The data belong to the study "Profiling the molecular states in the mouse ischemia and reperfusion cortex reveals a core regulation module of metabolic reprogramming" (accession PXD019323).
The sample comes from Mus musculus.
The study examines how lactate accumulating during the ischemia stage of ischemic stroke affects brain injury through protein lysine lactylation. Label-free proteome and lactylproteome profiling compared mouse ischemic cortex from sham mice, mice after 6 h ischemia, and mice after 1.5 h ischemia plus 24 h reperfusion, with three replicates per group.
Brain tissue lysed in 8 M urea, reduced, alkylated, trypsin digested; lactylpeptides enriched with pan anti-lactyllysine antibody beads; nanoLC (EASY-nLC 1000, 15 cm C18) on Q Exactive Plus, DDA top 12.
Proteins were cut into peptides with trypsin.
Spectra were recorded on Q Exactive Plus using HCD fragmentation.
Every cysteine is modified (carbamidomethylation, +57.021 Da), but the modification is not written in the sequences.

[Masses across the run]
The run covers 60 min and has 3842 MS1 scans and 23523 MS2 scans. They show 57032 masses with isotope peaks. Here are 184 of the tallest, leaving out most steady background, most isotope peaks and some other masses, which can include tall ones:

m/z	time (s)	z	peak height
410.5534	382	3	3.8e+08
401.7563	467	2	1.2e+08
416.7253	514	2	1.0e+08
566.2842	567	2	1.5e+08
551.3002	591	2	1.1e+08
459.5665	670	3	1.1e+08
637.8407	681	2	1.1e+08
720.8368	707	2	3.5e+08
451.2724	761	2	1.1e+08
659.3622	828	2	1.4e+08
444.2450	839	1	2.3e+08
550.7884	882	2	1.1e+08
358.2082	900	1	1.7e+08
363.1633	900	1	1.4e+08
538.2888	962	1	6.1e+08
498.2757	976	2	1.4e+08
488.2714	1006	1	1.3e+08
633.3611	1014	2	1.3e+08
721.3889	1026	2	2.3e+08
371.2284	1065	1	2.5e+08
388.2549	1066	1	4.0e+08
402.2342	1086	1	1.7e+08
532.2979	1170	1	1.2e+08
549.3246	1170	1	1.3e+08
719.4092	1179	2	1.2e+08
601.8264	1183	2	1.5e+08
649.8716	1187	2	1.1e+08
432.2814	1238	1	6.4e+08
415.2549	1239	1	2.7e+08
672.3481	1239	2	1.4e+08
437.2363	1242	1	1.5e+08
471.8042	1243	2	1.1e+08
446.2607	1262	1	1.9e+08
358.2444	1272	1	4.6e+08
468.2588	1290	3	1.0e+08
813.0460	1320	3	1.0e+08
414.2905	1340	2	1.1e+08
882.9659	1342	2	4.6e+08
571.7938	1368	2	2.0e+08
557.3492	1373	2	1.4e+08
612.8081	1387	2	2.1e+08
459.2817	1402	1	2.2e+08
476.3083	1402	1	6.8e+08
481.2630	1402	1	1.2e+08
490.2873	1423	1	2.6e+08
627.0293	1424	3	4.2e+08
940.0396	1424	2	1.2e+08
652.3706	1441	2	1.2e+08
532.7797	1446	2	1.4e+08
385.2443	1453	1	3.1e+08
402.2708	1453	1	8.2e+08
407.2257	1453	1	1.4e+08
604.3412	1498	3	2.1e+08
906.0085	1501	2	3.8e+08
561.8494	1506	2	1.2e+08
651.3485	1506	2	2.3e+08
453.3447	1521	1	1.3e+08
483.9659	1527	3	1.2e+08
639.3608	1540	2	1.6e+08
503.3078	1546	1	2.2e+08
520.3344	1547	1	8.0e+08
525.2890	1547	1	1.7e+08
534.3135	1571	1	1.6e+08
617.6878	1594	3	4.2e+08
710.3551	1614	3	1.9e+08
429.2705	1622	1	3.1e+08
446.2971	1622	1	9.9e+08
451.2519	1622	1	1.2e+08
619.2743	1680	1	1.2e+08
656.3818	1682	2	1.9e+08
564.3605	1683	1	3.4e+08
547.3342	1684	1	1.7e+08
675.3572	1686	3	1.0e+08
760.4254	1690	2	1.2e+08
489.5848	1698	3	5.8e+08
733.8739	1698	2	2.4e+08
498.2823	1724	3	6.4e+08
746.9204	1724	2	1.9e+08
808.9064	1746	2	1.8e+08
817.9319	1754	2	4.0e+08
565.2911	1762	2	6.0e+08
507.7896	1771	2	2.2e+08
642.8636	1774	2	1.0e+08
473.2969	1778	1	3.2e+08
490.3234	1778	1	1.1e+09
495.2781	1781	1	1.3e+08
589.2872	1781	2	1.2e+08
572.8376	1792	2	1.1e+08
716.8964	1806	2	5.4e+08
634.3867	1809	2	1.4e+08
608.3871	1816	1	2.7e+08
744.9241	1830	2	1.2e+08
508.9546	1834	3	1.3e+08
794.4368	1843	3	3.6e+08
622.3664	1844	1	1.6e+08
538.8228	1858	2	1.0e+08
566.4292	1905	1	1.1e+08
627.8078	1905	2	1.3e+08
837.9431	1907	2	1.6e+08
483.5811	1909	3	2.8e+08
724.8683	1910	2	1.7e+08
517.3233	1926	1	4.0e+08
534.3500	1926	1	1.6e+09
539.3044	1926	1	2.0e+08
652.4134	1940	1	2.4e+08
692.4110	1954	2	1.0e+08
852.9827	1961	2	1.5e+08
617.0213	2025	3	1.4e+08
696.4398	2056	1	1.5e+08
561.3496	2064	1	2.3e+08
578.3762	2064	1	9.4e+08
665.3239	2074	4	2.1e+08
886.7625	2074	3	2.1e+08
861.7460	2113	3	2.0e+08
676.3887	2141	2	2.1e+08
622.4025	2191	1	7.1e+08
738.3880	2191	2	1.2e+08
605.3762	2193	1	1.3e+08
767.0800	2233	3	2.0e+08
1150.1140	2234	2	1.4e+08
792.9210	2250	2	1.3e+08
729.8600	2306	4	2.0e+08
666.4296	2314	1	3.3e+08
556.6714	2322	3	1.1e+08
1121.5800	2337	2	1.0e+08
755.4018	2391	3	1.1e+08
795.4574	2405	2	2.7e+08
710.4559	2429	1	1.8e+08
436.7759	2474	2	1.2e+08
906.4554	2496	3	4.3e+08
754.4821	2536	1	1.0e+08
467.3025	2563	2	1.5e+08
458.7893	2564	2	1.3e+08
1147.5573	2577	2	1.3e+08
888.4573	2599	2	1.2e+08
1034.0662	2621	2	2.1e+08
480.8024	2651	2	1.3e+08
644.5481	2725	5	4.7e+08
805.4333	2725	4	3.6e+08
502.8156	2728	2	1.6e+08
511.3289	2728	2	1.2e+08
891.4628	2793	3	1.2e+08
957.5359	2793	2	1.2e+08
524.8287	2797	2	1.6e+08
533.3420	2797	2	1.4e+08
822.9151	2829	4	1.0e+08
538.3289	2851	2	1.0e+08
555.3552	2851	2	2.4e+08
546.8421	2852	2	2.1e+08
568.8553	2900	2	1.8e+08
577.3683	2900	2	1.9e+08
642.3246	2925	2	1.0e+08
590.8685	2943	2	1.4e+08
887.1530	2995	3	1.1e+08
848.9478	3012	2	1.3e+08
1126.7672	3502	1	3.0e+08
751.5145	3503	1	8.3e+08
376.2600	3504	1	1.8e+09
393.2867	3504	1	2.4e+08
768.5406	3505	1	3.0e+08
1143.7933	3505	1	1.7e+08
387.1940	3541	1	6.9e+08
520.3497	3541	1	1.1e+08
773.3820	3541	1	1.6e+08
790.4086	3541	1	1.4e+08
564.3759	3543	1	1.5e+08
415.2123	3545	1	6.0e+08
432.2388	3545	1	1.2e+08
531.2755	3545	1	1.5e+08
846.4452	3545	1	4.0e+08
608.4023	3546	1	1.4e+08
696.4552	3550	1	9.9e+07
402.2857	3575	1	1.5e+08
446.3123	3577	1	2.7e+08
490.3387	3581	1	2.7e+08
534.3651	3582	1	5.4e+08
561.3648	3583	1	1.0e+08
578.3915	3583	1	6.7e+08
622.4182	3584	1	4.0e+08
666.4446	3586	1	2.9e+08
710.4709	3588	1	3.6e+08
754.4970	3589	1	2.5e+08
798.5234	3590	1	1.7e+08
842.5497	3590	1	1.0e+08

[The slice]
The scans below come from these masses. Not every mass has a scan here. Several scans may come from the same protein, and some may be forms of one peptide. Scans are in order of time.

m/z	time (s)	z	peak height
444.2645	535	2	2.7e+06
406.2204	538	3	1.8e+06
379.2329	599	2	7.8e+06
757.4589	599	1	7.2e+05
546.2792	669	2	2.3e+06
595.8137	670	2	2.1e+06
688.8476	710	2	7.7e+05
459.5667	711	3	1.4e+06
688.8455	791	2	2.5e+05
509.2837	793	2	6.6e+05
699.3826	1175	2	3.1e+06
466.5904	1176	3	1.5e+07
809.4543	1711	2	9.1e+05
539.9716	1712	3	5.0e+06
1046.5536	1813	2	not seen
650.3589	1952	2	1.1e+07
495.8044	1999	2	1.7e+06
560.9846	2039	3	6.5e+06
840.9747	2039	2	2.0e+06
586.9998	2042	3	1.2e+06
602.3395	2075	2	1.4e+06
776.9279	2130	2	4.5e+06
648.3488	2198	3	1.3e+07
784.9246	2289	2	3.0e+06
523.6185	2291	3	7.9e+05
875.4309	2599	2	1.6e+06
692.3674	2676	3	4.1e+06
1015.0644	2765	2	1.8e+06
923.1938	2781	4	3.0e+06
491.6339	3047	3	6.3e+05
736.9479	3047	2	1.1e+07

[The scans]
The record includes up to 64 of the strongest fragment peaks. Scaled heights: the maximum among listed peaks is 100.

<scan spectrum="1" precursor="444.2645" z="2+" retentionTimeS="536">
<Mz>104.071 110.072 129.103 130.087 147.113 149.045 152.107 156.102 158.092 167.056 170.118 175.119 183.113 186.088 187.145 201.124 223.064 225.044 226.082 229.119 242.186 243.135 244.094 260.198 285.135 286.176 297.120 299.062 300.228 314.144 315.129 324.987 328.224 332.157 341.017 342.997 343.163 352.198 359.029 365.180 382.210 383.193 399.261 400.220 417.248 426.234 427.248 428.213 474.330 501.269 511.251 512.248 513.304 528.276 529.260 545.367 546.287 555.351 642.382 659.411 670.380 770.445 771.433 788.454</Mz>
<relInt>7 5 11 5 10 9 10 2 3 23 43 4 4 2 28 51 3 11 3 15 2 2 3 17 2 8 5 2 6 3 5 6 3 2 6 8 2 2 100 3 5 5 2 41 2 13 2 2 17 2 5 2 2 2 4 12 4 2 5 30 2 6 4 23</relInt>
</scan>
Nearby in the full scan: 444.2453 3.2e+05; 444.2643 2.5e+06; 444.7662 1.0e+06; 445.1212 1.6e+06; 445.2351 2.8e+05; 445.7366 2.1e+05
Putative peptide: VENAK(+86.04)LK
Conf.: high, 90%
Source protein: Aminoacyl tRNA synthase complex-interacting multifunctional protein 1 (Aimp1, P31230)
Ion assignments:
y1-H2O: 129.103
y1-NH3: 130.087
y1: 147.113
a2: 201.124
b2: 229.119
y2-H2O: 242.186
y2: 260.198
internal ENA-H2O: 297.120
internal ENA: 315.129
b3: 343.163
internal AK(+86.04)L: 399.261
internal NAK(+86.04): 400.220
y3: 474.330
internal NAK(+86.04)L: 513.304
internal ENAK(+86.04): 529.260
y4: 545.367
y5-NH3: 642.382
y5: 659.411
y6-H2O: 770.445
y6-NH3: 771.433
y6: 788.454

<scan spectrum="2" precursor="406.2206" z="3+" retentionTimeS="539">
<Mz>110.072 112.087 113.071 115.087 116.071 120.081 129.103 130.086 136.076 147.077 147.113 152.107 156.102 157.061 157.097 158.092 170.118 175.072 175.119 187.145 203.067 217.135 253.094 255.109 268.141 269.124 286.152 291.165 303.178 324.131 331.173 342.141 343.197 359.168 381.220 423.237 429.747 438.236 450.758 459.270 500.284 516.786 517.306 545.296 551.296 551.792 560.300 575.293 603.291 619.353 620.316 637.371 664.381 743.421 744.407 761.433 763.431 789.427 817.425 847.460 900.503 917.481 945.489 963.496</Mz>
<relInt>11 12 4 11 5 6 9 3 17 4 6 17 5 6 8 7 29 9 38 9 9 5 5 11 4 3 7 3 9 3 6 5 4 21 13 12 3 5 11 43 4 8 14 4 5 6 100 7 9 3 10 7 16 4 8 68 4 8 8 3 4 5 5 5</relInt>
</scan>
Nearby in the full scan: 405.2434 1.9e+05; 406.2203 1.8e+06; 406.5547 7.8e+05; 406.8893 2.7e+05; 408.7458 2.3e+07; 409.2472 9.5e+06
Putative peptide: PSDRPFK(+86.04)QR
Conf.: high, 90%
Source protein: Microtubule-associated protein 1 light chain 3 alpha (Map1lc3a, Q91VR7)
Ion assignments:
imm(R-NH3): 112.087
imm(F): 120.081
a2: 157.097
y1-NH3: 158.092
internal SD-CO: 175.072
y1: 175.119
internal SD: 203.067
y2-NH3: 286.152
y2: 303.178
internal K(+86.04)Q: 343.197
internal SDR: 359.168
y5²⁺: 381.220
y6-NH3²⁺: 450.758
y6²⁺: 459.270
y3-NH3: 500.284
y7²⁺: 516.786
y3: 517.306
y8-H2O²⁺: 551.296
y8-NH3²⁺: 551.792
y8²⁺: 560.300
y4: 664.381
y5-NH3: 744.407
y5: 761.433
y6-NH3: 900.503

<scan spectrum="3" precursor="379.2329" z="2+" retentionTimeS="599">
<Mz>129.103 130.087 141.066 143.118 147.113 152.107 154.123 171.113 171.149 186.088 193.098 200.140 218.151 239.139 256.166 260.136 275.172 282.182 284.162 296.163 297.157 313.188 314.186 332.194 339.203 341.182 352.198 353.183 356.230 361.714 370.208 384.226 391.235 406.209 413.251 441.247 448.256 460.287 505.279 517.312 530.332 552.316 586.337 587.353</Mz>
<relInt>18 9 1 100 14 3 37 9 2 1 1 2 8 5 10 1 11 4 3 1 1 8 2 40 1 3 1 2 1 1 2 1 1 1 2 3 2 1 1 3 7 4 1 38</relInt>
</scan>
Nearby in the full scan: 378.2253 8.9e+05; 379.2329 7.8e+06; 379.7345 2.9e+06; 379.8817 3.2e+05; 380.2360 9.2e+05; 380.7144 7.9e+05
Putative peptide: GLGK(+70.04)GGAK
Conf.: high, 90%
Source protein: Histone H4 (H4c1, P62806)
Ion assignments:
y1-H2O: 129.103
y1-NH3: 130.087
a2: 143.118
y1: 147.113
b2: 171.113
internal GGA: 186.088
a3: 200.140
y2: 218.151
internal GK(+70.04): 256.166
y3: 275.172
internal GK(+70.04)G: 313.188
y4-H2O: 314.186
y4: 332.194
internal GK(+70.04)GG: 370.208
internal K(+70.04)GGA: 384.226
y5: 530.332
y6: 587.353

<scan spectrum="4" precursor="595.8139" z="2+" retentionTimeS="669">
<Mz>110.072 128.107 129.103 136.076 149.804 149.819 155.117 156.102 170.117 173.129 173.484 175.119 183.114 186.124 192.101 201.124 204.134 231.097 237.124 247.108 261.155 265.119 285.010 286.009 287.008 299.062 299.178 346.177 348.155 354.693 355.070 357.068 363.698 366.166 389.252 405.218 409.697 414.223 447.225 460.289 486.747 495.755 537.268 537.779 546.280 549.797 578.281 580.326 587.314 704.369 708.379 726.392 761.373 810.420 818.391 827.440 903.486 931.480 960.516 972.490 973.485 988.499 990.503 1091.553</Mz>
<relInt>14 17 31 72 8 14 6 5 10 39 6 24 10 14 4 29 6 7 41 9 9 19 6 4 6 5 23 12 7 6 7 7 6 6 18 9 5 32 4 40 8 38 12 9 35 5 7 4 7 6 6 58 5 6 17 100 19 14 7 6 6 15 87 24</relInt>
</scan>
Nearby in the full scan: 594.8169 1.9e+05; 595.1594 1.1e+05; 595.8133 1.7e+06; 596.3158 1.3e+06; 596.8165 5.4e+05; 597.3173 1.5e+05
Putative peptide: VTYTEHAK(+86.04)R
Conf.: high, 90%
Source protein: Histone H4 (H4c1, P62806)
Ion assignments:
imm(H): 110.072
imm(Y): 136.076
a2: 173.129
y1: 175.119
b2-H2O: 183.114
b2: 201.124
internal TE: 231.097
internal TY-CO: 237.124
internal TY-H2O: 247.108
internal TY: 265.119
y4²⁺: 299.178
b3-H2O: 346.177
internal TYT-H2O: 348.155
y5-H2O²⁺: 354.693
y5²⁺: 363.698
internal TYT: 366.166
y2: 389.252
y6-H2O²⁺: 405.218
y6²⁺: 414.223
b4-H2O: 447.225
y3: 460.289
y7-H2O²⁺: 486.747
y7²⁺: 495.755
y8²⁺: 546.280
y4-NH3: 580.326
y5-H2O: 708.379
y5: 726.392
y6-NH3: 810.420
y6: 827.440
y7-H2O: 972.490
y7-NH3: 973.485
y7: 990.503
y8: 1091.553

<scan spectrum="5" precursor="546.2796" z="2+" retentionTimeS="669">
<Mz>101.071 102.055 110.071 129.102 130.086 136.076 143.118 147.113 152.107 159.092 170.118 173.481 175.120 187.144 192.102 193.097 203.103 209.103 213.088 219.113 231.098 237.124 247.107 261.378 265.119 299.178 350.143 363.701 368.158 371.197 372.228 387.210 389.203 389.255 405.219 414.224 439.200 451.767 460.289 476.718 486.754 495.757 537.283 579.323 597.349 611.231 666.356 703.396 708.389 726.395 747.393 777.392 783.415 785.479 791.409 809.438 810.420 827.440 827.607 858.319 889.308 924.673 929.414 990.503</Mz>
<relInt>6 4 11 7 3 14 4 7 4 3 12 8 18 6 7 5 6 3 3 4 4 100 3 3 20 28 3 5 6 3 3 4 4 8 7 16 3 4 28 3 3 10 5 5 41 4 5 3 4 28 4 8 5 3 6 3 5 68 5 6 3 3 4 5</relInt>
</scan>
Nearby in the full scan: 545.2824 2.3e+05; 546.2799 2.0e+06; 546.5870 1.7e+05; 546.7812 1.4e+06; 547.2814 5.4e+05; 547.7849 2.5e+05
Relative to scan 4, this peptide measures about 99.07 Da lighter. The two peak together, so the shorter may have broken off the longer in the ion source. The peaks in common include scan 4's y3, y4²⁺, y5, y5²⁺, y6, y6²⁺, y7 and y7²⁺.
Putative peptide: TYTEHAK(+86.04)R
Conf.: high, 90%
Source protein: Histone H4 (H4c1, P62806)
Ion assignments:
imm(E): 102.055
imm(H): 110.071
imm(Y): 136.076
y1: 175.120
internal TE-CO: 203.103
internal HA: 209.103
internal TE-H2O: 213.088
internal TE: 231.098
a2: 237.124
b2-H2O: 247.107
b2: 265.119
y4²⁺: 299.178
y5²⁺: 363.701
internal TEH: 368.158
y2-NH3: 372.228
y2: 389.255
y6-H2O²⁺: 405.219
y6²⁺: 414.224
y3: 460.289
y7-H2O²⁺: 486.754
y7²⁺: 495.757
y4: 597.349
y5-H2O: 708.389
y5: 726.395
y6-H2O: 809.438
y6-NH3: 810.420
y6: 827.440
y7: 990.503

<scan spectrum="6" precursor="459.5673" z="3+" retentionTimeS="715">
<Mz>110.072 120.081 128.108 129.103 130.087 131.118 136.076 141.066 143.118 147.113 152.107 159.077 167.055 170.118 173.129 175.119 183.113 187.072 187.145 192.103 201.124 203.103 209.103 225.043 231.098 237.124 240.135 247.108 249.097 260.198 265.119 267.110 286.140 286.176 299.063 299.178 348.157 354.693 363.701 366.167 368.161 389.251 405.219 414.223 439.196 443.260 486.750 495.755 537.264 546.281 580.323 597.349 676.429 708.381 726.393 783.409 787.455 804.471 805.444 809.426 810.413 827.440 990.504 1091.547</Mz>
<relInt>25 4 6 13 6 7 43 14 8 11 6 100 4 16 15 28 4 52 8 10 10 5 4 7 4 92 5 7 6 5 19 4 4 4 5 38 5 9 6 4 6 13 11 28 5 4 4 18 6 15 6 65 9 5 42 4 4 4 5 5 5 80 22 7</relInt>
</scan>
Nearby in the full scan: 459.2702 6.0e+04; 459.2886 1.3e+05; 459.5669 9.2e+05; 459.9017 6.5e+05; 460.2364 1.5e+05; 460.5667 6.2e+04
Relative to scan 4, the neutral mass is about 186.07 Da heavier. Recurring here: that scan's y5, y5²⁺, y6, y6²⁺, y7, y7²⁺, y8 and y8²⁺.
Putative peptide: DAVTYTEHAK(+86.04)R
Conf.: high, 90%
Source protein: Histone H4 (H4c1, P62806)
Ion assignments:
imm(H): 110.072
imm(Y): 136.076
a2: 159.077
internal VT-CO: 173.129
y1: 175.119
internal VT-H2O: 183.113
b2: 187.072
internal VT: 201.124
internal TE-CO: 203.103
internal HA: 209.103
internal TE: 231.098
internal TY-CO: 237.124
internal TY-H2O: 247.108
internal EH-H2O: 249.097
internal TY: 265.119
internal EH: 267.110
b3: 286.140
internal AK(+86.04): 286.176
y4²⁺: 299.178
internal TYT-H2O: 348.157
y5-H2O²⁺: 354.693
y5²⁺: 363.701
internal TYT: 366.167
y2: 389.251
y6-H2O²⁺: 405.219
y6²⁺: 414.223
internal TEHA: 439.196
y3-NH3: 443.260
y7-H2O²⁺: 486.750
y7²⁺: 495.755
y8²⁺: 546.281
y4-NH3: 580.323
y4: 597.349
y5-H2O: 708.381
y5: 726.393
y6-H2O: 809.426
y6-NH3: 810.413
y6: 827.440
y7: 990.504
y8: 1091.547

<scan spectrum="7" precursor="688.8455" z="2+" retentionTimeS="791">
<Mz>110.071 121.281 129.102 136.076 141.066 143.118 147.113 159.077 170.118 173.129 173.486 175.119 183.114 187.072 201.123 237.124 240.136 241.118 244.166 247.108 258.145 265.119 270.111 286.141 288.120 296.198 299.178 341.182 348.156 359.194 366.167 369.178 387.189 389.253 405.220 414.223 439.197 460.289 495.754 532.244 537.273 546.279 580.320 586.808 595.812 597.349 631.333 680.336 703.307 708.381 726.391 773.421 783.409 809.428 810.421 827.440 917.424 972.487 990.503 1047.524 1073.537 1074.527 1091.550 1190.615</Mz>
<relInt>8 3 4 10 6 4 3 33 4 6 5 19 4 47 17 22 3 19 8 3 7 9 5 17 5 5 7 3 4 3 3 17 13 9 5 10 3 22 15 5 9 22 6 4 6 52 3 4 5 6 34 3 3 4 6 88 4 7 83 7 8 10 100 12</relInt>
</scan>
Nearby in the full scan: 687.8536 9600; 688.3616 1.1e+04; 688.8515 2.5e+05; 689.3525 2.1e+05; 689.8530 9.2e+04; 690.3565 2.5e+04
Same neutral mass as scan 6, at another charge. The peaks in common include that scan's y4, y5, y6, y6²⁺, y7, y7²⁺, y8 and y8²⁺.
Putative peptide: DAVTYTEHAK(+86.04)R
Conf.: high, 90%
Source protein: Histone H4 (H4c1, P62806)
Ion assignments:
imm(H): 110.071
imm(Y): 136.076
a2: 159.077
internal VT-CO: 173.129
y1: 175.119
internal VT-H2O: 183.114
b2: 187.072
internal VT: 201.123
internal TY-CO: 237.124
internal TY-H2O: 247.108
a3: 258.145
internal TY: 265.119
b3: 286.141
internal TYT-H2O: 348.156
a4: 359.194
internal TYT: 366.167
b4-H2O: 369.178
b4: 387.189
y2: 389.253
y6-H2O²⁺: 405.220
y6²⁺: 414.223
internal TEHA: 439.197
y3: 460.289
y7²⁺: 495.754
b5-H2O: 532.244
y8-H2O²⁺: 537.273
y8²⁺: 546.279
y4-NH3: 580.320
y9-H2O²⁺: 586.808
y9²⁺: 595.812
y4: 597.349
y10²⁺: 631.333
prec-NH3²⁺: 680.336
y5-H2O: 708.381
y5: 726.391
y6-H2O: 809.428
y6-NH3: 810.421
y6: 827.440
y7-H2O: 972.487
y7: 990.503
y8-H2O: 1073.537
y8-NH3: 1074.527
y8: 1091.550
y9: 1190.615

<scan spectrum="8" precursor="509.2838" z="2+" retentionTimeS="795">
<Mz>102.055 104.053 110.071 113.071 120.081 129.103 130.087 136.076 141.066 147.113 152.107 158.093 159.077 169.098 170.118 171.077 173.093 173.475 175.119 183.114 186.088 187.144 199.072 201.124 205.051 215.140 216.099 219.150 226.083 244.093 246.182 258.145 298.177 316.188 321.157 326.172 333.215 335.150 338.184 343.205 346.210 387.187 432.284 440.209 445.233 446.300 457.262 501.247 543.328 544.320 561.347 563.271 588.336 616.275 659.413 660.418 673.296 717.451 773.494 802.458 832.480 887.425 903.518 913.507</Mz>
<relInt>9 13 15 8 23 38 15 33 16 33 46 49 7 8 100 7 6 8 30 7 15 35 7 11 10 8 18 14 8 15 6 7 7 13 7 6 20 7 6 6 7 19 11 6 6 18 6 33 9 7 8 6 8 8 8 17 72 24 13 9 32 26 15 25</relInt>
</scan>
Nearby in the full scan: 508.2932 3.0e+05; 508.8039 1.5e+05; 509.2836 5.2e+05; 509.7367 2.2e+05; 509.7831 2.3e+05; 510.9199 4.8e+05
Putative peptide: NADGK(+86.04)LSVK
Conf.: high, 90%
Source protein: Costars family protein ABRACL (Abracl, Q4KML4)
Ion assignments:
y1-H2O: 129.103
y1-NH3: 130.087
y1: 147.113
a2: 158.093
b2: 186.088
y4-NH3²⁺: 215.140
internal ADG: 244.093
y2: 246.182
y3-NH3: 316.188
y3: 333.215
internal DGK(+86.04): 387.187
y4: 446.300
y6: 717.451
y7: 832.480
y8: 903.518

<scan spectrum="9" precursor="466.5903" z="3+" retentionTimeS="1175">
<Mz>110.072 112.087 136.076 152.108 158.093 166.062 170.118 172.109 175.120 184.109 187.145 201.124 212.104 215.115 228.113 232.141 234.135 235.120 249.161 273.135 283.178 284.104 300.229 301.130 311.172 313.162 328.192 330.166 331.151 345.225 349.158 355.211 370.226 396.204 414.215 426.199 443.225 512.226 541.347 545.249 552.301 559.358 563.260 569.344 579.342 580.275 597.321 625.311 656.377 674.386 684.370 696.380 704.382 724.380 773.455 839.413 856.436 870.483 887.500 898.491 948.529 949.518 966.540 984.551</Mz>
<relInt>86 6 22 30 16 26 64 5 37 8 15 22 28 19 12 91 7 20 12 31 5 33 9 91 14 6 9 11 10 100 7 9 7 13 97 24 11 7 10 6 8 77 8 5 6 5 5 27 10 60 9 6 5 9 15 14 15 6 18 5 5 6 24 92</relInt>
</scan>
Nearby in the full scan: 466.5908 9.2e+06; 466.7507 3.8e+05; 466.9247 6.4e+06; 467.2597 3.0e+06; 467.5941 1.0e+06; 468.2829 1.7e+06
Putative peptide: IYHPNVDK(+86.04)LGR
Conf.: high, 90%
Source protein: Ubiquitin-conjugating enzyme E2 N (Ube2n, P61089)
Ion assignments:
imm(H): 110.072
imm(R-NH3): 112.087
imm(Y): 136.076
y1-NH3: 158.093
y1: 175.120
internal PN-CO: 184.109
internal PN: 212.104
y2-NH3: 215.115
y2: 232.141
internal HP: 235.120
a2: 249.161
internal YH-CO: 273.135
internal YH: 301.130
internal PNV: 311.172
b5²⁺: 313.162
internal DK(+86.04): 330.166
y3: 345.225
b3-H2O: 396.204
b3: 414.215
internal PNVD: 426.199
internal YHPN: 512.226
y4-H2O: 541.347
y9-H2O²⁺: 552.301
y4: 559.358
a5: 597.321
b5: 625.311
y5-H2O: 656.377
y5: 674.386
b6: 724.380
y6: 773.455
b7: 839.413
y7: 887.500
y8-H2O: 966.540
y8: 984.551

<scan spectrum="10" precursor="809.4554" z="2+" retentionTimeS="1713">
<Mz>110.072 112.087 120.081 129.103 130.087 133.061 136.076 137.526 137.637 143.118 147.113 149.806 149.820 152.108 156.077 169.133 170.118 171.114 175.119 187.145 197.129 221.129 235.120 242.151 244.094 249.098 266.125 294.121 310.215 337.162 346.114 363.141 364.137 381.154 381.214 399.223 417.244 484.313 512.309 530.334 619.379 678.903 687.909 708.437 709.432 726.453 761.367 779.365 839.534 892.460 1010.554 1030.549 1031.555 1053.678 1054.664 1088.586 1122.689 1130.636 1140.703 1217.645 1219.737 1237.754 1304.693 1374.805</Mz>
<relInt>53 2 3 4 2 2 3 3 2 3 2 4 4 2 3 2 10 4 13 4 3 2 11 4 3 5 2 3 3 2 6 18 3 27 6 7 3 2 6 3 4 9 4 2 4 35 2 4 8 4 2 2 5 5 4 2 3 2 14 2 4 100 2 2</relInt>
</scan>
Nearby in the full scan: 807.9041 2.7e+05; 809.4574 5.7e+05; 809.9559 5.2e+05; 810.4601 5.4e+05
Putative peptide: DQHPSK(+86.04)IPVIIER
Conf.: high, 90%
Source protein: Microtubule-associated protein 1 light chain 3 alpha (Map1lc3a, Q91VR7)
Ion assignments:
imm(H): 110.072
imm(R-NH3): 112.087
internal PV-CO: 169.133
y1: 175.119
internal PV: 197.129
internal HP: 235.120
b2: 244.094
internal QH: 266.125
internal IPV: 310.215
b3-H2O: 363.141
b3: 381.154
internal PSK(+86.04)-H2O: 381.214
internal PSK(+86.04): 399.223
y3: 417.244
y4-H2O: 512.309
y4: 530.334
y10²⁺: 619.379
y11-H2O²⁺: 678.903
y11²⁺: 687.909
y6-H2O: 708.437
y6-NH3: 709.432
y6: 726.453
b6-H2O: 761.367
b6: 779.365
y7: 839.534
b7: 892.460
y8: 1053.678
b9: 1088.586
y9-H2O: 1122.689
y9: 1140.703
y10-H2O: 1219.737
y10: 1237.754
y11: 1374.805

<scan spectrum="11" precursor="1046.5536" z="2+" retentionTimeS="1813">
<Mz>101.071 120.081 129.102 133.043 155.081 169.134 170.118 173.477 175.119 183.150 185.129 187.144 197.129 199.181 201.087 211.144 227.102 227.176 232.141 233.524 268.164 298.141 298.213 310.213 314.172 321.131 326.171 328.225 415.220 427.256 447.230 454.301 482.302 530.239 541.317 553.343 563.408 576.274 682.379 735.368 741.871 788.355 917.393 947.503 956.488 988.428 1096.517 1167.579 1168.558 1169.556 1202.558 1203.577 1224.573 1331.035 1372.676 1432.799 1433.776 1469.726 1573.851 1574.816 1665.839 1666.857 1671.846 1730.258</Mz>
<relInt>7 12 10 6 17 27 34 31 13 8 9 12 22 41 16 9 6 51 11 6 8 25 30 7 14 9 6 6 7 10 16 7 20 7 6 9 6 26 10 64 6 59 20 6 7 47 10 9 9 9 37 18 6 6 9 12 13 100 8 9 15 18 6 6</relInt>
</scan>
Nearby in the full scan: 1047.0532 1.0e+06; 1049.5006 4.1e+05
Putative peptide: LLAEPVPGIK(+86.04)AEPDESNAR
Conf.: high, 90%
Source protein: Ubiquitin-conjugating enzyme E2 N (Ube2n, P61089)
Ion assignments:
internal PG: 155.081
internal PV-CO: 169.134
y1: 175.119
internal LA: 185.129
internal PV: 197.129
a2: 199.181
internal AE: 201.087
internal EP: 227.102
b2: 227.176
internal PGI: 268.164
internal AEP: 298.141
b3: 298.213
internal LAE: 314.172
internal EPV: 326.171
internal IK(+86.04): 328.225
internal K(+86.04)AE: 415.220
b4: 427.256
y4: 447.230
internal PGIK(+86.04): 482.302
y5: 576.274
internal PGIK(+86.04)AE: 682.379
y13²⁺: 735.368
y7: 788.355
y8: 917.393
y9: 988.428
y10: 1202.558
y12: 1372.676
y13: 1469.726
y15: 1665.839

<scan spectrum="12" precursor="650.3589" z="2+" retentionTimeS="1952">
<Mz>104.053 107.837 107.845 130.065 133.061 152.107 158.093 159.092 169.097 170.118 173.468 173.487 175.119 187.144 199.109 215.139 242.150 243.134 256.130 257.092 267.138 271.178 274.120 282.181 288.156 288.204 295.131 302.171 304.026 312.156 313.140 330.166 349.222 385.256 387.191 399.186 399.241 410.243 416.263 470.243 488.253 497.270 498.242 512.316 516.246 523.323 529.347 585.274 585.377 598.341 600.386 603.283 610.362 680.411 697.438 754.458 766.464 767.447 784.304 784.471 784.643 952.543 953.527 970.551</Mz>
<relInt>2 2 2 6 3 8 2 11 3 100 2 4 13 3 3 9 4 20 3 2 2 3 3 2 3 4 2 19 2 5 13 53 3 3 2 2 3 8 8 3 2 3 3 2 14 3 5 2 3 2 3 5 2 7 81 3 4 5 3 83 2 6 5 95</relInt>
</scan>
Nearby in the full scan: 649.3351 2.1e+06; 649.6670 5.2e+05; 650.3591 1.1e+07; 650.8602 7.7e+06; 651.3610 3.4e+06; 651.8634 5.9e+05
Putative peptide: DK(+86.04)WSPALQIR
Conf.: high, 90%
Source protein: Ubiquitin-conjugating enzyme E2 N (Ube2n, P61089)
Ion assignments:
y1-NH3: 158.093
imm(W): 159.092
internal PA: 169.097
y1: 175.119
internal LQ: 242.150
internal SPA: 256.130
y2-NH3: 271.178
internal WS: 274.120
internal PAL: 282.181
y2: 288.204
a2: 302.171
b2-H2O: 312.156
b2-NH3: 313.140
b2: 330.166
y6²⁺: 349.222
y3-NH3: 399.241
internal PALQ: 410.243
y3: 416.263
a3: 488.253
b3-H2O: 498.242
y4-NH3: 512.316
b3: 516.246
internal PALQI: 523.323
y4: 529.347
b4-H2O: 585.274
y5: 600.386
b4: 603.283
y6-NH3: 680.411
y6: 697.438
y7-H2O: 766.464
y7-NH3: 767.447
y7: 784.471
y8-H2O: 952.543
y8-NH3: 953.527
y8: 970.551

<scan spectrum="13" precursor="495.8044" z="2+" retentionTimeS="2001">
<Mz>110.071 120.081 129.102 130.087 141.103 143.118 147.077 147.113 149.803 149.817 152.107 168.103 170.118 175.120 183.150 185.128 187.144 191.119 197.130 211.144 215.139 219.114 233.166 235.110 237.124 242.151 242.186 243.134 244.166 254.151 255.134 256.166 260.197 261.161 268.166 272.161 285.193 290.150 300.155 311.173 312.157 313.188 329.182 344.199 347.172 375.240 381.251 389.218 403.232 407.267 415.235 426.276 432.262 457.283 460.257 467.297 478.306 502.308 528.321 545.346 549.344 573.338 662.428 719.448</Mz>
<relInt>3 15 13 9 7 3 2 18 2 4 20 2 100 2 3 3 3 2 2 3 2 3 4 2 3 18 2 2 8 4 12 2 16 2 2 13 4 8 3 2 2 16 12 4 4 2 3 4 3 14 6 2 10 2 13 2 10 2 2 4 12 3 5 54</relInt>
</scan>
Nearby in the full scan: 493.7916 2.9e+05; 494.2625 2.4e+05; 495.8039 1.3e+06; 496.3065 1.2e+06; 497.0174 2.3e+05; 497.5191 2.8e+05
Putative peptide: GK(+86.04)GLAAFLK
Conf.: high, 90%
Source protein: Splicing factor 3B subunit 1 (Sf3b1, Q99NB9)
Ion assignments:
imm(F): 120.081
y1-H2O: 129.102
y1-NH3: 130.087
y1: 147.113
internal LA: 185.128
internal AF-CO: 191.119
internal AF: 219.114
internal FL-CO: 233.166
internal GLA: 242.151
y2-H2O: 242.186
a2: 244.166
b2-H2O: 254.151
b2-NH3: 255.134
internal LAA: 256.166
y2: 260.197
internal FL: 261.161
b2: 272.161
internal AAF: 290.150
b3-H2O: 311.173
b3-NH3: 312.157
internal GLAA: 313.188
b3: 329.182
internal LAAF: 403.232
y3: 407.267
y8²⁺: 467.297
y4: 478.306
y5: 549.344
y6: 662.428
y7: 719.448

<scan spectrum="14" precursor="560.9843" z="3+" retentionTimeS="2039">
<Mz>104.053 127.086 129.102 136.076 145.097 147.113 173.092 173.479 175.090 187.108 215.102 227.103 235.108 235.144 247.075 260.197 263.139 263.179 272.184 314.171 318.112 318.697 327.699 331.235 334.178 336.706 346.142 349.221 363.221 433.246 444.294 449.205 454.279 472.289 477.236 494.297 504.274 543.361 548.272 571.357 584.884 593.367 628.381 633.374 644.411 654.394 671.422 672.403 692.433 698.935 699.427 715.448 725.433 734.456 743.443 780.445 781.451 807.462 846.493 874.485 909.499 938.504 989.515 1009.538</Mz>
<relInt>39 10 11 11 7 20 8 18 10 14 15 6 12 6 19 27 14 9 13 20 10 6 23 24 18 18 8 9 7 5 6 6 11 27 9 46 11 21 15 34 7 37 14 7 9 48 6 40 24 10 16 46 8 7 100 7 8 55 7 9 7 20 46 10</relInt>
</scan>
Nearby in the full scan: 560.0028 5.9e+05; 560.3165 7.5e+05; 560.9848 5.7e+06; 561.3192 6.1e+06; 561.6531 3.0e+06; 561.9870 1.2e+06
Putative peptide: RK(+86.04)TVTAMDVVYALK
Conf.: high, 90%
Source protein: Histone H4 (H4c1, P62806)
Ion assignments:
imm(M): 104.053
y1-H2O: 129.102
imm(Y): 136.076
internal TA-CO: 145.097
y1: 147.113
internal TA: 173.092
internal DV-CO: 187.108
internal DV: 215.102
internal YA: 235.108
internal VY-CO: 235.144
internal MD: 247.075
y2: 260.197
internal VY: 263.139
internal DVV: 314.171
internal AMD: 318.112
b5-H2O²⁺: 327.699
y3: 331.235
internal VYA: 334.178
b5²⁺: 336.706
internal MDV: 346.142
b6-H2O²⁺: 363.221
internal VVYA: 433.246
a3: 444.294
b3-H2O: 454.279
b3: 472.289
internal DVVY: 477.236
y4: 494.297
a4: 543.361
b4: 571.357
y5: 593.367
a5: 644.411
b5-H2O: 654.394
b5: 672.403
y6: 692.433
a6: 715.448
b6-H2O: 725.433
b6: 743.443
y7: 807.462
a7: 846.493
b7: 874.485
y8: 938.504
b8: 989.515
y9: 1009.538

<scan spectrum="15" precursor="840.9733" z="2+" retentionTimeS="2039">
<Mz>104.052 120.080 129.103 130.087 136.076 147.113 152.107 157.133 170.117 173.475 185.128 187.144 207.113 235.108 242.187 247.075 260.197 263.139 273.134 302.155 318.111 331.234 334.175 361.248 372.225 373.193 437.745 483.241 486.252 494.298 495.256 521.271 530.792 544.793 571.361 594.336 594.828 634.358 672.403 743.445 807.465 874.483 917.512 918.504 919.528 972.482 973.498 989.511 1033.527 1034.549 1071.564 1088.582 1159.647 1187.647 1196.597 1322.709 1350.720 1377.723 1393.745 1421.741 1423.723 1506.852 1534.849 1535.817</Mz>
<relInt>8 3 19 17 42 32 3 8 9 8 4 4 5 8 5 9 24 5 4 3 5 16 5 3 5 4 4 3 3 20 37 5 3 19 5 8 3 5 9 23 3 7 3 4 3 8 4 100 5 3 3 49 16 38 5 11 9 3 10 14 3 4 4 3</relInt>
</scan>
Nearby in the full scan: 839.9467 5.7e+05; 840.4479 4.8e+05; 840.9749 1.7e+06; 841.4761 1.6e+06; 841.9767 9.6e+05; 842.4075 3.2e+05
The same neutral mass as scan 14, in a different charge state and at about the same time. The peaks in common include that scan's b6, b7, b8, y1, y2, y3, y4 and y7.
Putative peptide: RK(+86.04)TVTAMDVVYALK
Conf.: high, 85%
Other contenders: another sequence or form, very low, 15%
Source protein: Histone H4 (H4c1, P62806)
Ion assignments:
imm(M): 104.052
y1-H2O: 129.103
y1-NH3: 130.087
imm(Y): 136.076
y1: 147.113
internal AL-CO: 157.133
internal AL: 185.128
internal YA-CO: 207.113
internal YA: 235.108
y2-H2O: 242.187
internal MD: 247.075
y2: 260.197
internal VY: 263.139
internal AMD: 318.111
y3: 331.234
internal VYA: 334.175
b7²⁺: 437.745
b8-H2O²⁺: 486.252
y4: 494.298
b8²⁺: 495.256
b9²⁺: 544.793
b4: 571.361
b10²⁺: 594.336
b5: 672.403
b6: 743.445
y7: 807.465
b7: 874.483
b8-NH3: 972.482
b8: 989.511
b9-NH3: 1071.564
b9: 1088.582
a10: 1159.647
b10: 1187.647
a11: 1322.709
b11: 1350.720
a12: 1393.745
b12: 1421.741
y13-H2O: 1506.852
b13: 1534.849

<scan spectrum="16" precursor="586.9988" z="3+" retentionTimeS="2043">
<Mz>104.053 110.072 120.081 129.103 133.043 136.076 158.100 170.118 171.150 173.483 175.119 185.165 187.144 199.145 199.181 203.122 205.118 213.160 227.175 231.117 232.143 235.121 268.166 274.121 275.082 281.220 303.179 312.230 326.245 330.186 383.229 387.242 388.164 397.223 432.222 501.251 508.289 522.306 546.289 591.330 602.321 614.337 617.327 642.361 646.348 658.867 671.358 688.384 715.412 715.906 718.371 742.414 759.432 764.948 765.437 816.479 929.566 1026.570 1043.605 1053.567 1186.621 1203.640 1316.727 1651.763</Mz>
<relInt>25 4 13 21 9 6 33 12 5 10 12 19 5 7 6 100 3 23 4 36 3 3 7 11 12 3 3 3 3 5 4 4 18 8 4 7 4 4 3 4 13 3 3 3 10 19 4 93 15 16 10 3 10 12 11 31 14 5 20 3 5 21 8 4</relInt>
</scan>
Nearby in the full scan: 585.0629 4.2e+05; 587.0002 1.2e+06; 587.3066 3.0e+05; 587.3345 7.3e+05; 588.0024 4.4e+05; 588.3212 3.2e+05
Putative peptide: MVVLLCNLKPAK(+86.04)MR
Conf.: high, 85%
Other contenders: another sequence or form, very low, 15%
Source protein: Aminoacyl tRNA synthase complex-interacting multifunctional protein 1 (Aimp1, P31230)
Ion assignments:
imm(M): 104.053
imm(C(cam)): 133.043
internal VV-CO: 171.150
y1: 175.119
internal VL-CO: 185.165
internal VV: 199.145
internal LL-CO: 199.181
a2: 203.122
internal VL: 213.160
internal LL: 227.175
b2: 231.117
internal LC: 274.121
internal CN: 275.082
internal VVL: 312.230
internal VLL: 326.245
b3: 330.186
internal PAK(+86.04): 383.229
internal LCN: 388.164
internal LLCN: 501.251
y8²⁺: 522.306
y4: 591.330
y9²⁺: 602.321
y10²⁺: 658.867
y5-NH3: 671.358
y5: 688.384
y11²⁺: 715.412
y12²⁺: 764.948
y6: 816.479
y7: 929.566
y8-NH3: 1026.570
y8: 1043.605
y9-NH3: 1186.621
y9: 1203.640
y10: 1316.727

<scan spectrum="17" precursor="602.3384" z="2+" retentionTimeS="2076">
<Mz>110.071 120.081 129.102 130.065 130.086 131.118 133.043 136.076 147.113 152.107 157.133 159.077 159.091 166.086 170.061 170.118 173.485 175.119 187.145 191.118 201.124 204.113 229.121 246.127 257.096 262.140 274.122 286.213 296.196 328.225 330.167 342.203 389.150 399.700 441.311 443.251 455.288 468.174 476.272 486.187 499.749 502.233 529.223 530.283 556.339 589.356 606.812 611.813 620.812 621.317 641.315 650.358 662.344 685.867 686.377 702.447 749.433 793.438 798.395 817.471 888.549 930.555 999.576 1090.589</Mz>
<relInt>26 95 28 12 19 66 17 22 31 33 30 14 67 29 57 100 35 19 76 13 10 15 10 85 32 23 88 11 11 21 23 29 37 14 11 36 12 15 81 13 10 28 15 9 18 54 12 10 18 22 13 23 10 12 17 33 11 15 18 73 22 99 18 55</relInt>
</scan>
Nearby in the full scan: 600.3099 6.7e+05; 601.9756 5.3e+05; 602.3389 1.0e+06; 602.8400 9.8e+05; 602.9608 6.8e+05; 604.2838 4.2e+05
Putative peptide: ICLDILK(+86.04)DK
Conf.: high, 90%
Source protein: Ubiquitin-conjugating enzyme E2 N (Ube2n, P61089) (or a close relative)
Ion assignments:
y1-H2O: 129.102
y1-NH3: 130.086
imm(C(cam)): 133.043
y1: 147.113
a2: 246.127
y2: 262.140
b2: 274.122
internal LDI: 342.203
internal CLD: 389.150
internal ILK(+86.04): 441.311
internal LK(+86.04)D: 443.251
internal LDIL: 455.288
y3: 476.272
b4: 502.233
internal DILK(+86.04): 556.339
y4: 589.356
y5: 702.447
y6: 817.471
y7: 930.555
y8: 1090.589

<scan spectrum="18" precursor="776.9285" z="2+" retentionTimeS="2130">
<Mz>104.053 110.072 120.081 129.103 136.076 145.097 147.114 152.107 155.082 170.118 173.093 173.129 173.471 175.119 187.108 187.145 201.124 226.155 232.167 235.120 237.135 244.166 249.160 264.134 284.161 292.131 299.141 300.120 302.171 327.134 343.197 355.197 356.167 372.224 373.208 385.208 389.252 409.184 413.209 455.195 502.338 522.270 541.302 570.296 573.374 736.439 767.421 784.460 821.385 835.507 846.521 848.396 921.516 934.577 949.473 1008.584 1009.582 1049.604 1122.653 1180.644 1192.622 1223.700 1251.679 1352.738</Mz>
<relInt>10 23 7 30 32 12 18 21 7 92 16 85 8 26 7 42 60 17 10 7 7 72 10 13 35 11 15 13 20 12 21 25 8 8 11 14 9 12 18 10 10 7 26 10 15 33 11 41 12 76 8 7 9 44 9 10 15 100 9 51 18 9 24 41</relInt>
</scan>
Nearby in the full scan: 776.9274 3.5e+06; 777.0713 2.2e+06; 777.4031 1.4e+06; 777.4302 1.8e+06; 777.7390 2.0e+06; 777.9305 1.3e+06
Putative peptide: TVTAMDVVYALK(+86.04)R
Conf.: high, 90%
Source protein: Histone H4 (H4c1, P62806)
Ion assignments:
imm(M): 104.053
imm(Y): 136.076
internal TA-CO: 145.097
internal TA-H2O: 155.082
internal TA: 173.093
a2: 173.129
y1: 175.119
b2: 201.124
b3-H2O: 284.161
b3: 302.171
b4-H2O: 355.197
y2-NH3: 372.224
b4: 373.208
y2: 389.252
y3: 502.338
y4: 573.374
y5: 736.439
y6: 835.507
y7: 934.577
y8: 1049.604
y9: 1180.644
y10: 1251.679
y11: 1352.738

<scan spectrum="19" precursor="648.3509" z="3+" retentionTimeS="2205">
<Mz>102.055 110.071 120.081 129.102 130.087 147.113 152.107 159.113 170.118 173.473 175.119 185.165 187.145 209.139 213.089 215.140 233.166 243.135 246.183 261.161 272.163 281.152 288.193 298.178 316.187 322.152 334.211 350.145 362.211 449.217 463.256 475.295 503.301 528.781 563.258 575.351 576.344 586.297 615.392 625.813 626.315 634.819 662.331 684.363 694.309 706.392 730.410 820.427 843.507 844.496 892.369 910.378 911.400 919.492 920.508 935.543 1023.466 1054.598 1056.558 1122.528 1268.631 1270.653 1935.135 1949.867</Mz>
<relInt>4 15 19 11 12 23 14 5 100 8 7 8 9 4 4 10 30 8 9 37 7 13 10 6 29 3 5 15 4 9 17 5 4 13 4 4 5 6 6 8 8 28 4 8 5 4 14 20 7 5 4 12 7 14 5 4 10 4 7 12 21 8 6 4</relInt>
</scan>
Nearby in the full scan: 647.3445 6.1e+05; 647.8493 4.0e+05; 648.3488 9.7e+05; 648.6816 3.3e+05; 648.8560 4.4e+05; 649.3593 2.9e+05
Putative peptide: TK(+86.04)FLVPDHVNMSELVK
Conf.: high, 90%
Source protein: Microtubule-associated protein 1 light chain 3 alpha (Map1lc3a, Q91VR7)
Ion assignments:
imm(E): 102.055
imm(H): 110.071
imm(F): 120.081
y1-H2O: 129.102
y1-NH3: 130.087
y1: 147.113
y2: 246.183
a2: 288.193
b2-H2O: 298.178
b2: 316.187
internal PDH: 350.145
internal VPDH: 449.217
b3: 463.256
internal K(+86.04)FL: 475.295
y9²⁺: 528.781
internal PDHVN: 563.258
y5: 575.351
b4: 576.344
y10²⁺: 586.297
y11-H2O²⁺: 625.813
y11-NH3²⁺: 626.315
y11²⁺: 634.819
y12²⁺: 684.363
y6: 706.392
y7: 820.427
y8: 919.492
y9: 1056.558
y11: 1268.631

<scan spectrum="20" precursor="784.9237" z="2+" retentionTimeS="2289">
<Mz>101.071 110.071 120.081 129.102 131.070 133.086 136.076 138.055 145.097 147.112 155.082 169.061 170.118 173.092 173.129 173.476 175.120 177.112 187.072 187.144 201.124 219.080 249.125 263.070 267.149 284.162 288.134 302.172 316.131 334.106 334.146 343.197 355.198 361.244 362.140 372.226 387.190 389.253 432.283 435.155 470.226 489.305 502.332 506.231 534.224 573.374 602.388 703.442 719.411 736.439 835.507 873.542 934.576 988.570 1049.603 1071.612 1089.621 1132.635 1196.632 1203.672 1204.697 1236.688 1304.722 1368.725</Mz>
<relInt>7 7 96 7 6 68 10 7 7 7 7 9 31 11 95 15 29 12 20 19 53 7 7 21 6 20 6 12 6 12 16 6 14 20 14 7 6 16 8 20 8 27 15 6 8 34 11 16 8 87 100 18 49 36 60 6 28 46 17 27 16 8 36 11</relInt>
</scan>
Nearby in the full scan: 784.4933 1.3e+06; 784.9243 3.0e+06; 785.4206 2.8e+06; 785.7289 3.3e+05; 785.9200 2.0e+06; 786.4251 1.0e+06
Compared with scan 18, this peptide measures about 15.99 Da heavier. The peaks in common include that scan's y1, y2, y3, y4, y5, y6, y7 and y8. Moved by the same mass: that scan's y9 to 1196.632, y11 to 1368.725.
Putative peptide: TVTAM(+15.99)DVVYALK(+86.04)R
Conf.: high, 90%
Source protein: Histone H4 (H4c1, P62806)
Ion assignments:
imm(Y): 136.076
internal TA-CO: 145.097
internal TA-H2O: 155.082
internal TA: 173.092
a2: 173.129
y1: 175.120
b2: 201.124
internal AM(+15.99): 219.080
internal M(+15.99)D: 263.070
b3-H2O: 284.162
b3: 302.172
internal AM(+15.99)D: 334.106
b4-H2O: 355.198
internal M(+15.99)DV: 362.140
y2-NH3: 372.226
y2: 389.253
internal TAM(+15.99)D: 435.155
y3: 502.332
y4: 573.374
y5-NH3: 719.411
y5: 736.439
y6: 835.507
y7: 934.576
y8: 1049.603
y9-CH4SO: 1132.635
y9: 1196.632
y10-CH4SO: 1203.672
y11-CH4SO: 1304.722
y11: 1368.725

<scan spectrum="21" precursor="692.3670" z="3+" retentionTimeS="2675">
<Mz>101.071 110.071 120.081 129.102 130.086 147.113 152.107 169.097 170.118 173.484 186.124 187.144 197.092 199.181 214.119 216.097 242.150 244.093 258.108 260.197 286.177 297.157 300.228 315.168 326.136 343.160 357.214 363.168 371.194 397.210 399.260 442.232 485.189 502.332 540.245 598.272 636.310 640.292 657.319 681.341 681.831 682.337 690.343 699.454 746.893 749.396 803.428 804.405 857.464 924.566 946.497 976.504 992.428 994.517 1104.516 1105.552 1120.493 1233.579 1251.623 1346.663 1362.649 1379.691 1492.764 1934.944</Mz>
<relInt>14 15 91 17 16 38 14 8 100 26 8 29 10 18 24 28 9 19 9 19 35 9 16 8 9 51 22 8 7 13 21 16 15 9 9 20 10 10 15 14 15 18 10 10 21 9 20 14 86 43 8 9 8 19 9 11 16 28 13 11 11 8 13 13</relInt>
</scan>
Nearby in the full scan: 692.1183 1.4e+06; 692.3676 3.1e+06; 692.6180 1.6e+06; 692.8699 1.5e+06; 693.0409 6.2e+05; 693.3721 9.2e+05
Putative peptide: APGAGMSVLQGKDDIFLDLK
Conf.: very low, 35%
Other contenders: another sequence or form, moderate, 65%
Ion assignments:
imm(Q): 101.071
imm(F): 120.081
y1-H2O: 129.102
y1-NH3: 130.086
y1: 147.113
b2: 169.097
y2: 260.197
b4: 297.157
y3-H2O: 357.214

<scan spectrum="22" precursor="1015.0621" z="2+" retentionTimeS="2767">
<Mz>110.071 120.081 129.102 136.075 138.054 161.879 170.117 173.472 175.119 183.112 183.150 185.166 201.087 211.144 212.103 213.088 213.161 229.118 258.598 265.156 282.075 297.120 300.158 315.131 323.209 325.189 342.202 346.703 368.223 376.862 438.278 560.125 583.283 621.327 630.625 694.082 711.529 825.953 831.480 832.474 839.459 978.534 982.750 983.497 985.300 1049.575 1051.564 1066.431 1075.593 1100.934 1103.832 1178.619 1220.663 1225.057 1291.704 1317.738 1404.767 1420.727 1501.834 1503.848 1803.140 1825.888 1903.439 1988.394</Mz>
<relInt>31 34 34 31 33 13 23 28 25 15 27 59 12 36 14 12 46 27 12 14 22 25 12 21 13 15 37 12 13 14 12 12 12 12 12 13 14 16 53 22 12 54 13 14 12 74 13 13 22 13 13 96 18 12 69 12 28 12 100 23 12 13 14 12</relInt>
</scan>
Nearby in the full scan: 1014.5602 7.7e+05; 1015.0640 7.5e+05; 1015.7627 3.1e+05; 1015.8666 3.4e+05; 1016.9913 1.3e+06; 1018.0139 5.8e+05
Putative peptide: ILEATPLLEAFGNAK(+86.04)TVR
Conf.: low, 40%
Other contenders: another sequence or form, low, 60%
Source protein: Unconventional myosin-XV (Myo15a, Q9QZZ4), if the peptide is right
Ion assignments:
imm(F): 120.081
y1: 175.119
y7: 831.480
y8: 978.534
y9: 1049.575
y10: 1178.619
y11: 1291.704
y12: 1404.767
y13: 1501.834

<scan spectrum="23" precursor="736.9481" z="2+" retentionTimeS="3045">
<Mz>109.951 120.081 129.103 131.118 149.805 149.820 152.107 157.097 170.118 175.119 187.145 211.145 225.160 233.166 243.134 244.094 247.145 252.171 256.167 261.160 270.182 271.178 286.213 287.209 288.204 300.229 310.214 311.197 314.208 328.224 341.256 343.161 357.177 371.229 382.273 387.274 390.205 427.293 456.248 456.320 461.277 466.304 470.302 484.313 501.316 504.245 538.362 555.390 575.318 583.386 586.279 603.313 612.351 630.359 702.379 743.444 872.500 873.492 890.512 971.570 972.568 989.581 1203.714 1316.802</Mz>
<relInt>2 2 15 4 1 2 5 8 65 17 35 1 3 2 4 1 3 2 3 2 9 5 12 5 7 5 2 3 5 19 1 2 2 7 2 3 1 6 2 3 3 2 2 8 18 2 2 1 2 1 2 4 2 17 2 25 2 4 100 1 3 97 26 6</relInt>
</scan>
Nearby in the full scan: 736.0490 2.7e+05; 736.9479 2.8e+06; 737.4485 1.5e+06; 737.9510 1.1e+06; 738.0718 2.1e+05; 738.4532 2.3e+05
Putative peptide: GVLK(+86.04)VFLENVIR
Conf.: high, 90%
Source protein: Histone H4 (H4c1, P62806)
Ion assignments:
imm(F): 120.081
a2: 129.103
b2: 157.097
y1: 175.119
internal FL-CO: 233.166
internal LE: 243.134
internal EN: 244.094
internal VF: 247.145
b3-H2O: 252.171
internal FL: 261.160
b3: 270.182
y2-NH3: 271.178
internal K(+86.04)V-CO: 286.213
y2: 288.204
internal LK(+86.04)-CO: 300.229
internal K(+86.04)V: 314.208
internal LK(+86.04): 328.224
internal ENV: 343.161
internal LEN: 357.177
y3: 387.274
internal FLE: 390.205
internal VLK(+86.04): 427.293
internal LENV: 456.248
a4: 456.320
internal K(+86.04)VF: 461.277
b4-H2O: 466.304
b4: 484.313
y4: 501.316
internal FLEN: 504.245
a5: 555.390
b5: 583.386
y5-H2O: 612.351
y5: 630.359
y6: 743.444
y7-H2O: 872.500
y7-NH3: 873.492
y7: 890.512
y8-H2O: 971.570
y8: 989.581
y9: 1203.714
y10: 1316.802

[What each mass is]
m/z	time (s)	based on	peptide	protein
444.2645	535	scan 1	VENAK(+86.04)LK	Aimp1
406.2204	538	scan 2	PSDRPFK(+86.04)QR	Map1lc3a
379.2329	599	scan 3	GLGK(+70.04)GGAK	H4c1
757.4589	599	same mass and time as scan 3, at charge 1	GLGK(+70.04)GGAK	H4c1
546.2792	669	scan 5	TYTEHAK(+86.04)R	H4c1
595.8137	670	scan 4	VTYTEHAK(+86.04)R	H4c1
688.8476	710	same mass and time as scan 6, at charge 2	DAVTYTEHAK(+86.04)R	H4c1
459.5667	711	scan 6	DAVTYTEHAK(+86.04)R	H4c1
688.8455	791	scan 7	DAVTYTEHAK(+86.04)R	H4c1
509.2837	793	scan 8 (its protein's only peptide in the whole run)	NADGK(+86.04)LSVK	Abracl (rests on one peptide)
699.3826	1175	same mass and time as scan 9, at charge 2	IYHPNVDK(+86.04)LGR	Ube2n
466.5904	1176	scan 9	IYHPNVDK(+86.04)LGR	Ube2n
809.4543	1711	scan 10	DQHPSK(+86.04)IPVIIER	Map1lc3a
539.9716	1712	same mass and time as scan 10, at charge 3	DQHPSK(+86.04)IPVIIER	Map1lc3a
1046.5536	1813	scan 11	LLAEPVPGIK(+86.04)AEPDESNAR	Ube2n
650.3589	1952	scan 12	DK(+86.04)WSPALQIR	Ube2n
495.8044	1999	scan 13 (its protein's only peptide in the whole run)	GK(+86.04)GLAAFLK	Sf3b1 (rests on one peptide)
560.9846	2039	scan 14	RK(+86.04)TVTAMDVVYALK	H4c1
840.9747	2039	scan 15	RK(+86.04)TVTAMDVVYALK	H4c1
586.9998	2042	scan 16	MVVLLCNLKPAK(+86.04)MR	Aimp1
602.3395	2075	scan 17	ICLDILK(+86.04)DK	Ube2n (or a close relative)
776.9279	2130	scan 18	TVTAMDVVYALK(+86.04)R	H4c1
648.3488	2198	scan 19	TK(+86.04)FLVPDHVNMSELVK	Map1lc3a
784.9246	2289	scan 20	TVTAM(+15.99)DVVYALK(+86.04)R	H4c1
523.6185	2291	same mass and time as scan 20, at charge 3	TVTAM(+15.99)DVVYALK(+86.04)R	H4c1
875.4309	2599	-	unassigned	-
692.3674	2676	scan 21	APGAGMSVLQGKDDIFLDLK (only a guess)	-
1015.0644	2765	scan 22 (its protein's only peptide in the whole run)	ILEATPLLEAFGNAK(+86.04)TVR (only a guess)	Myo15a, if the peptide is right (rests on one peptide)
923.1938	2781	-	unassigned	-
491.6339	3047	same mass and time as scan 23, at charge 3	GVLK(+86.04)VFLENVIR	H4c1
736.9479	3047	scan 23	GVLK(+86.04)VFLENVIR	H4c1

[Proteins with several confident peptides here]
- Scans 1 and 16: 2 peptides of Aminoacyl tRNA synthase complex-interacting multifunctional protein 1 (Aimp1, P31230). These scans cover residues 50-56 and 204-217 of its 310 residues.
- Scans 2, 10 and 19: 3 peptides of Microtubule-associated protein 1 light chain 3 alpha (Map1lc3a, Q91VR7). These scans cover residues 2-10, 25-37 and 50-65 of its 121 residues.
- Scans 3, 4, 5, 6, 7, 14, 15, 18, 20 and 23: 7 peptides of Histone H4 (H4c1, P62806). These scans cover residues 10-17 and 57-93 of its 103 residues.
- Scans 9, 11, 12 and 17: 4 peptides of Ubiquitin-conjugating enzyme E2 N (Ube2n, P61089). These scans cover residues 15-33 and 75-102 of its 152 residues. 1 of the peptides could also come from a close relative.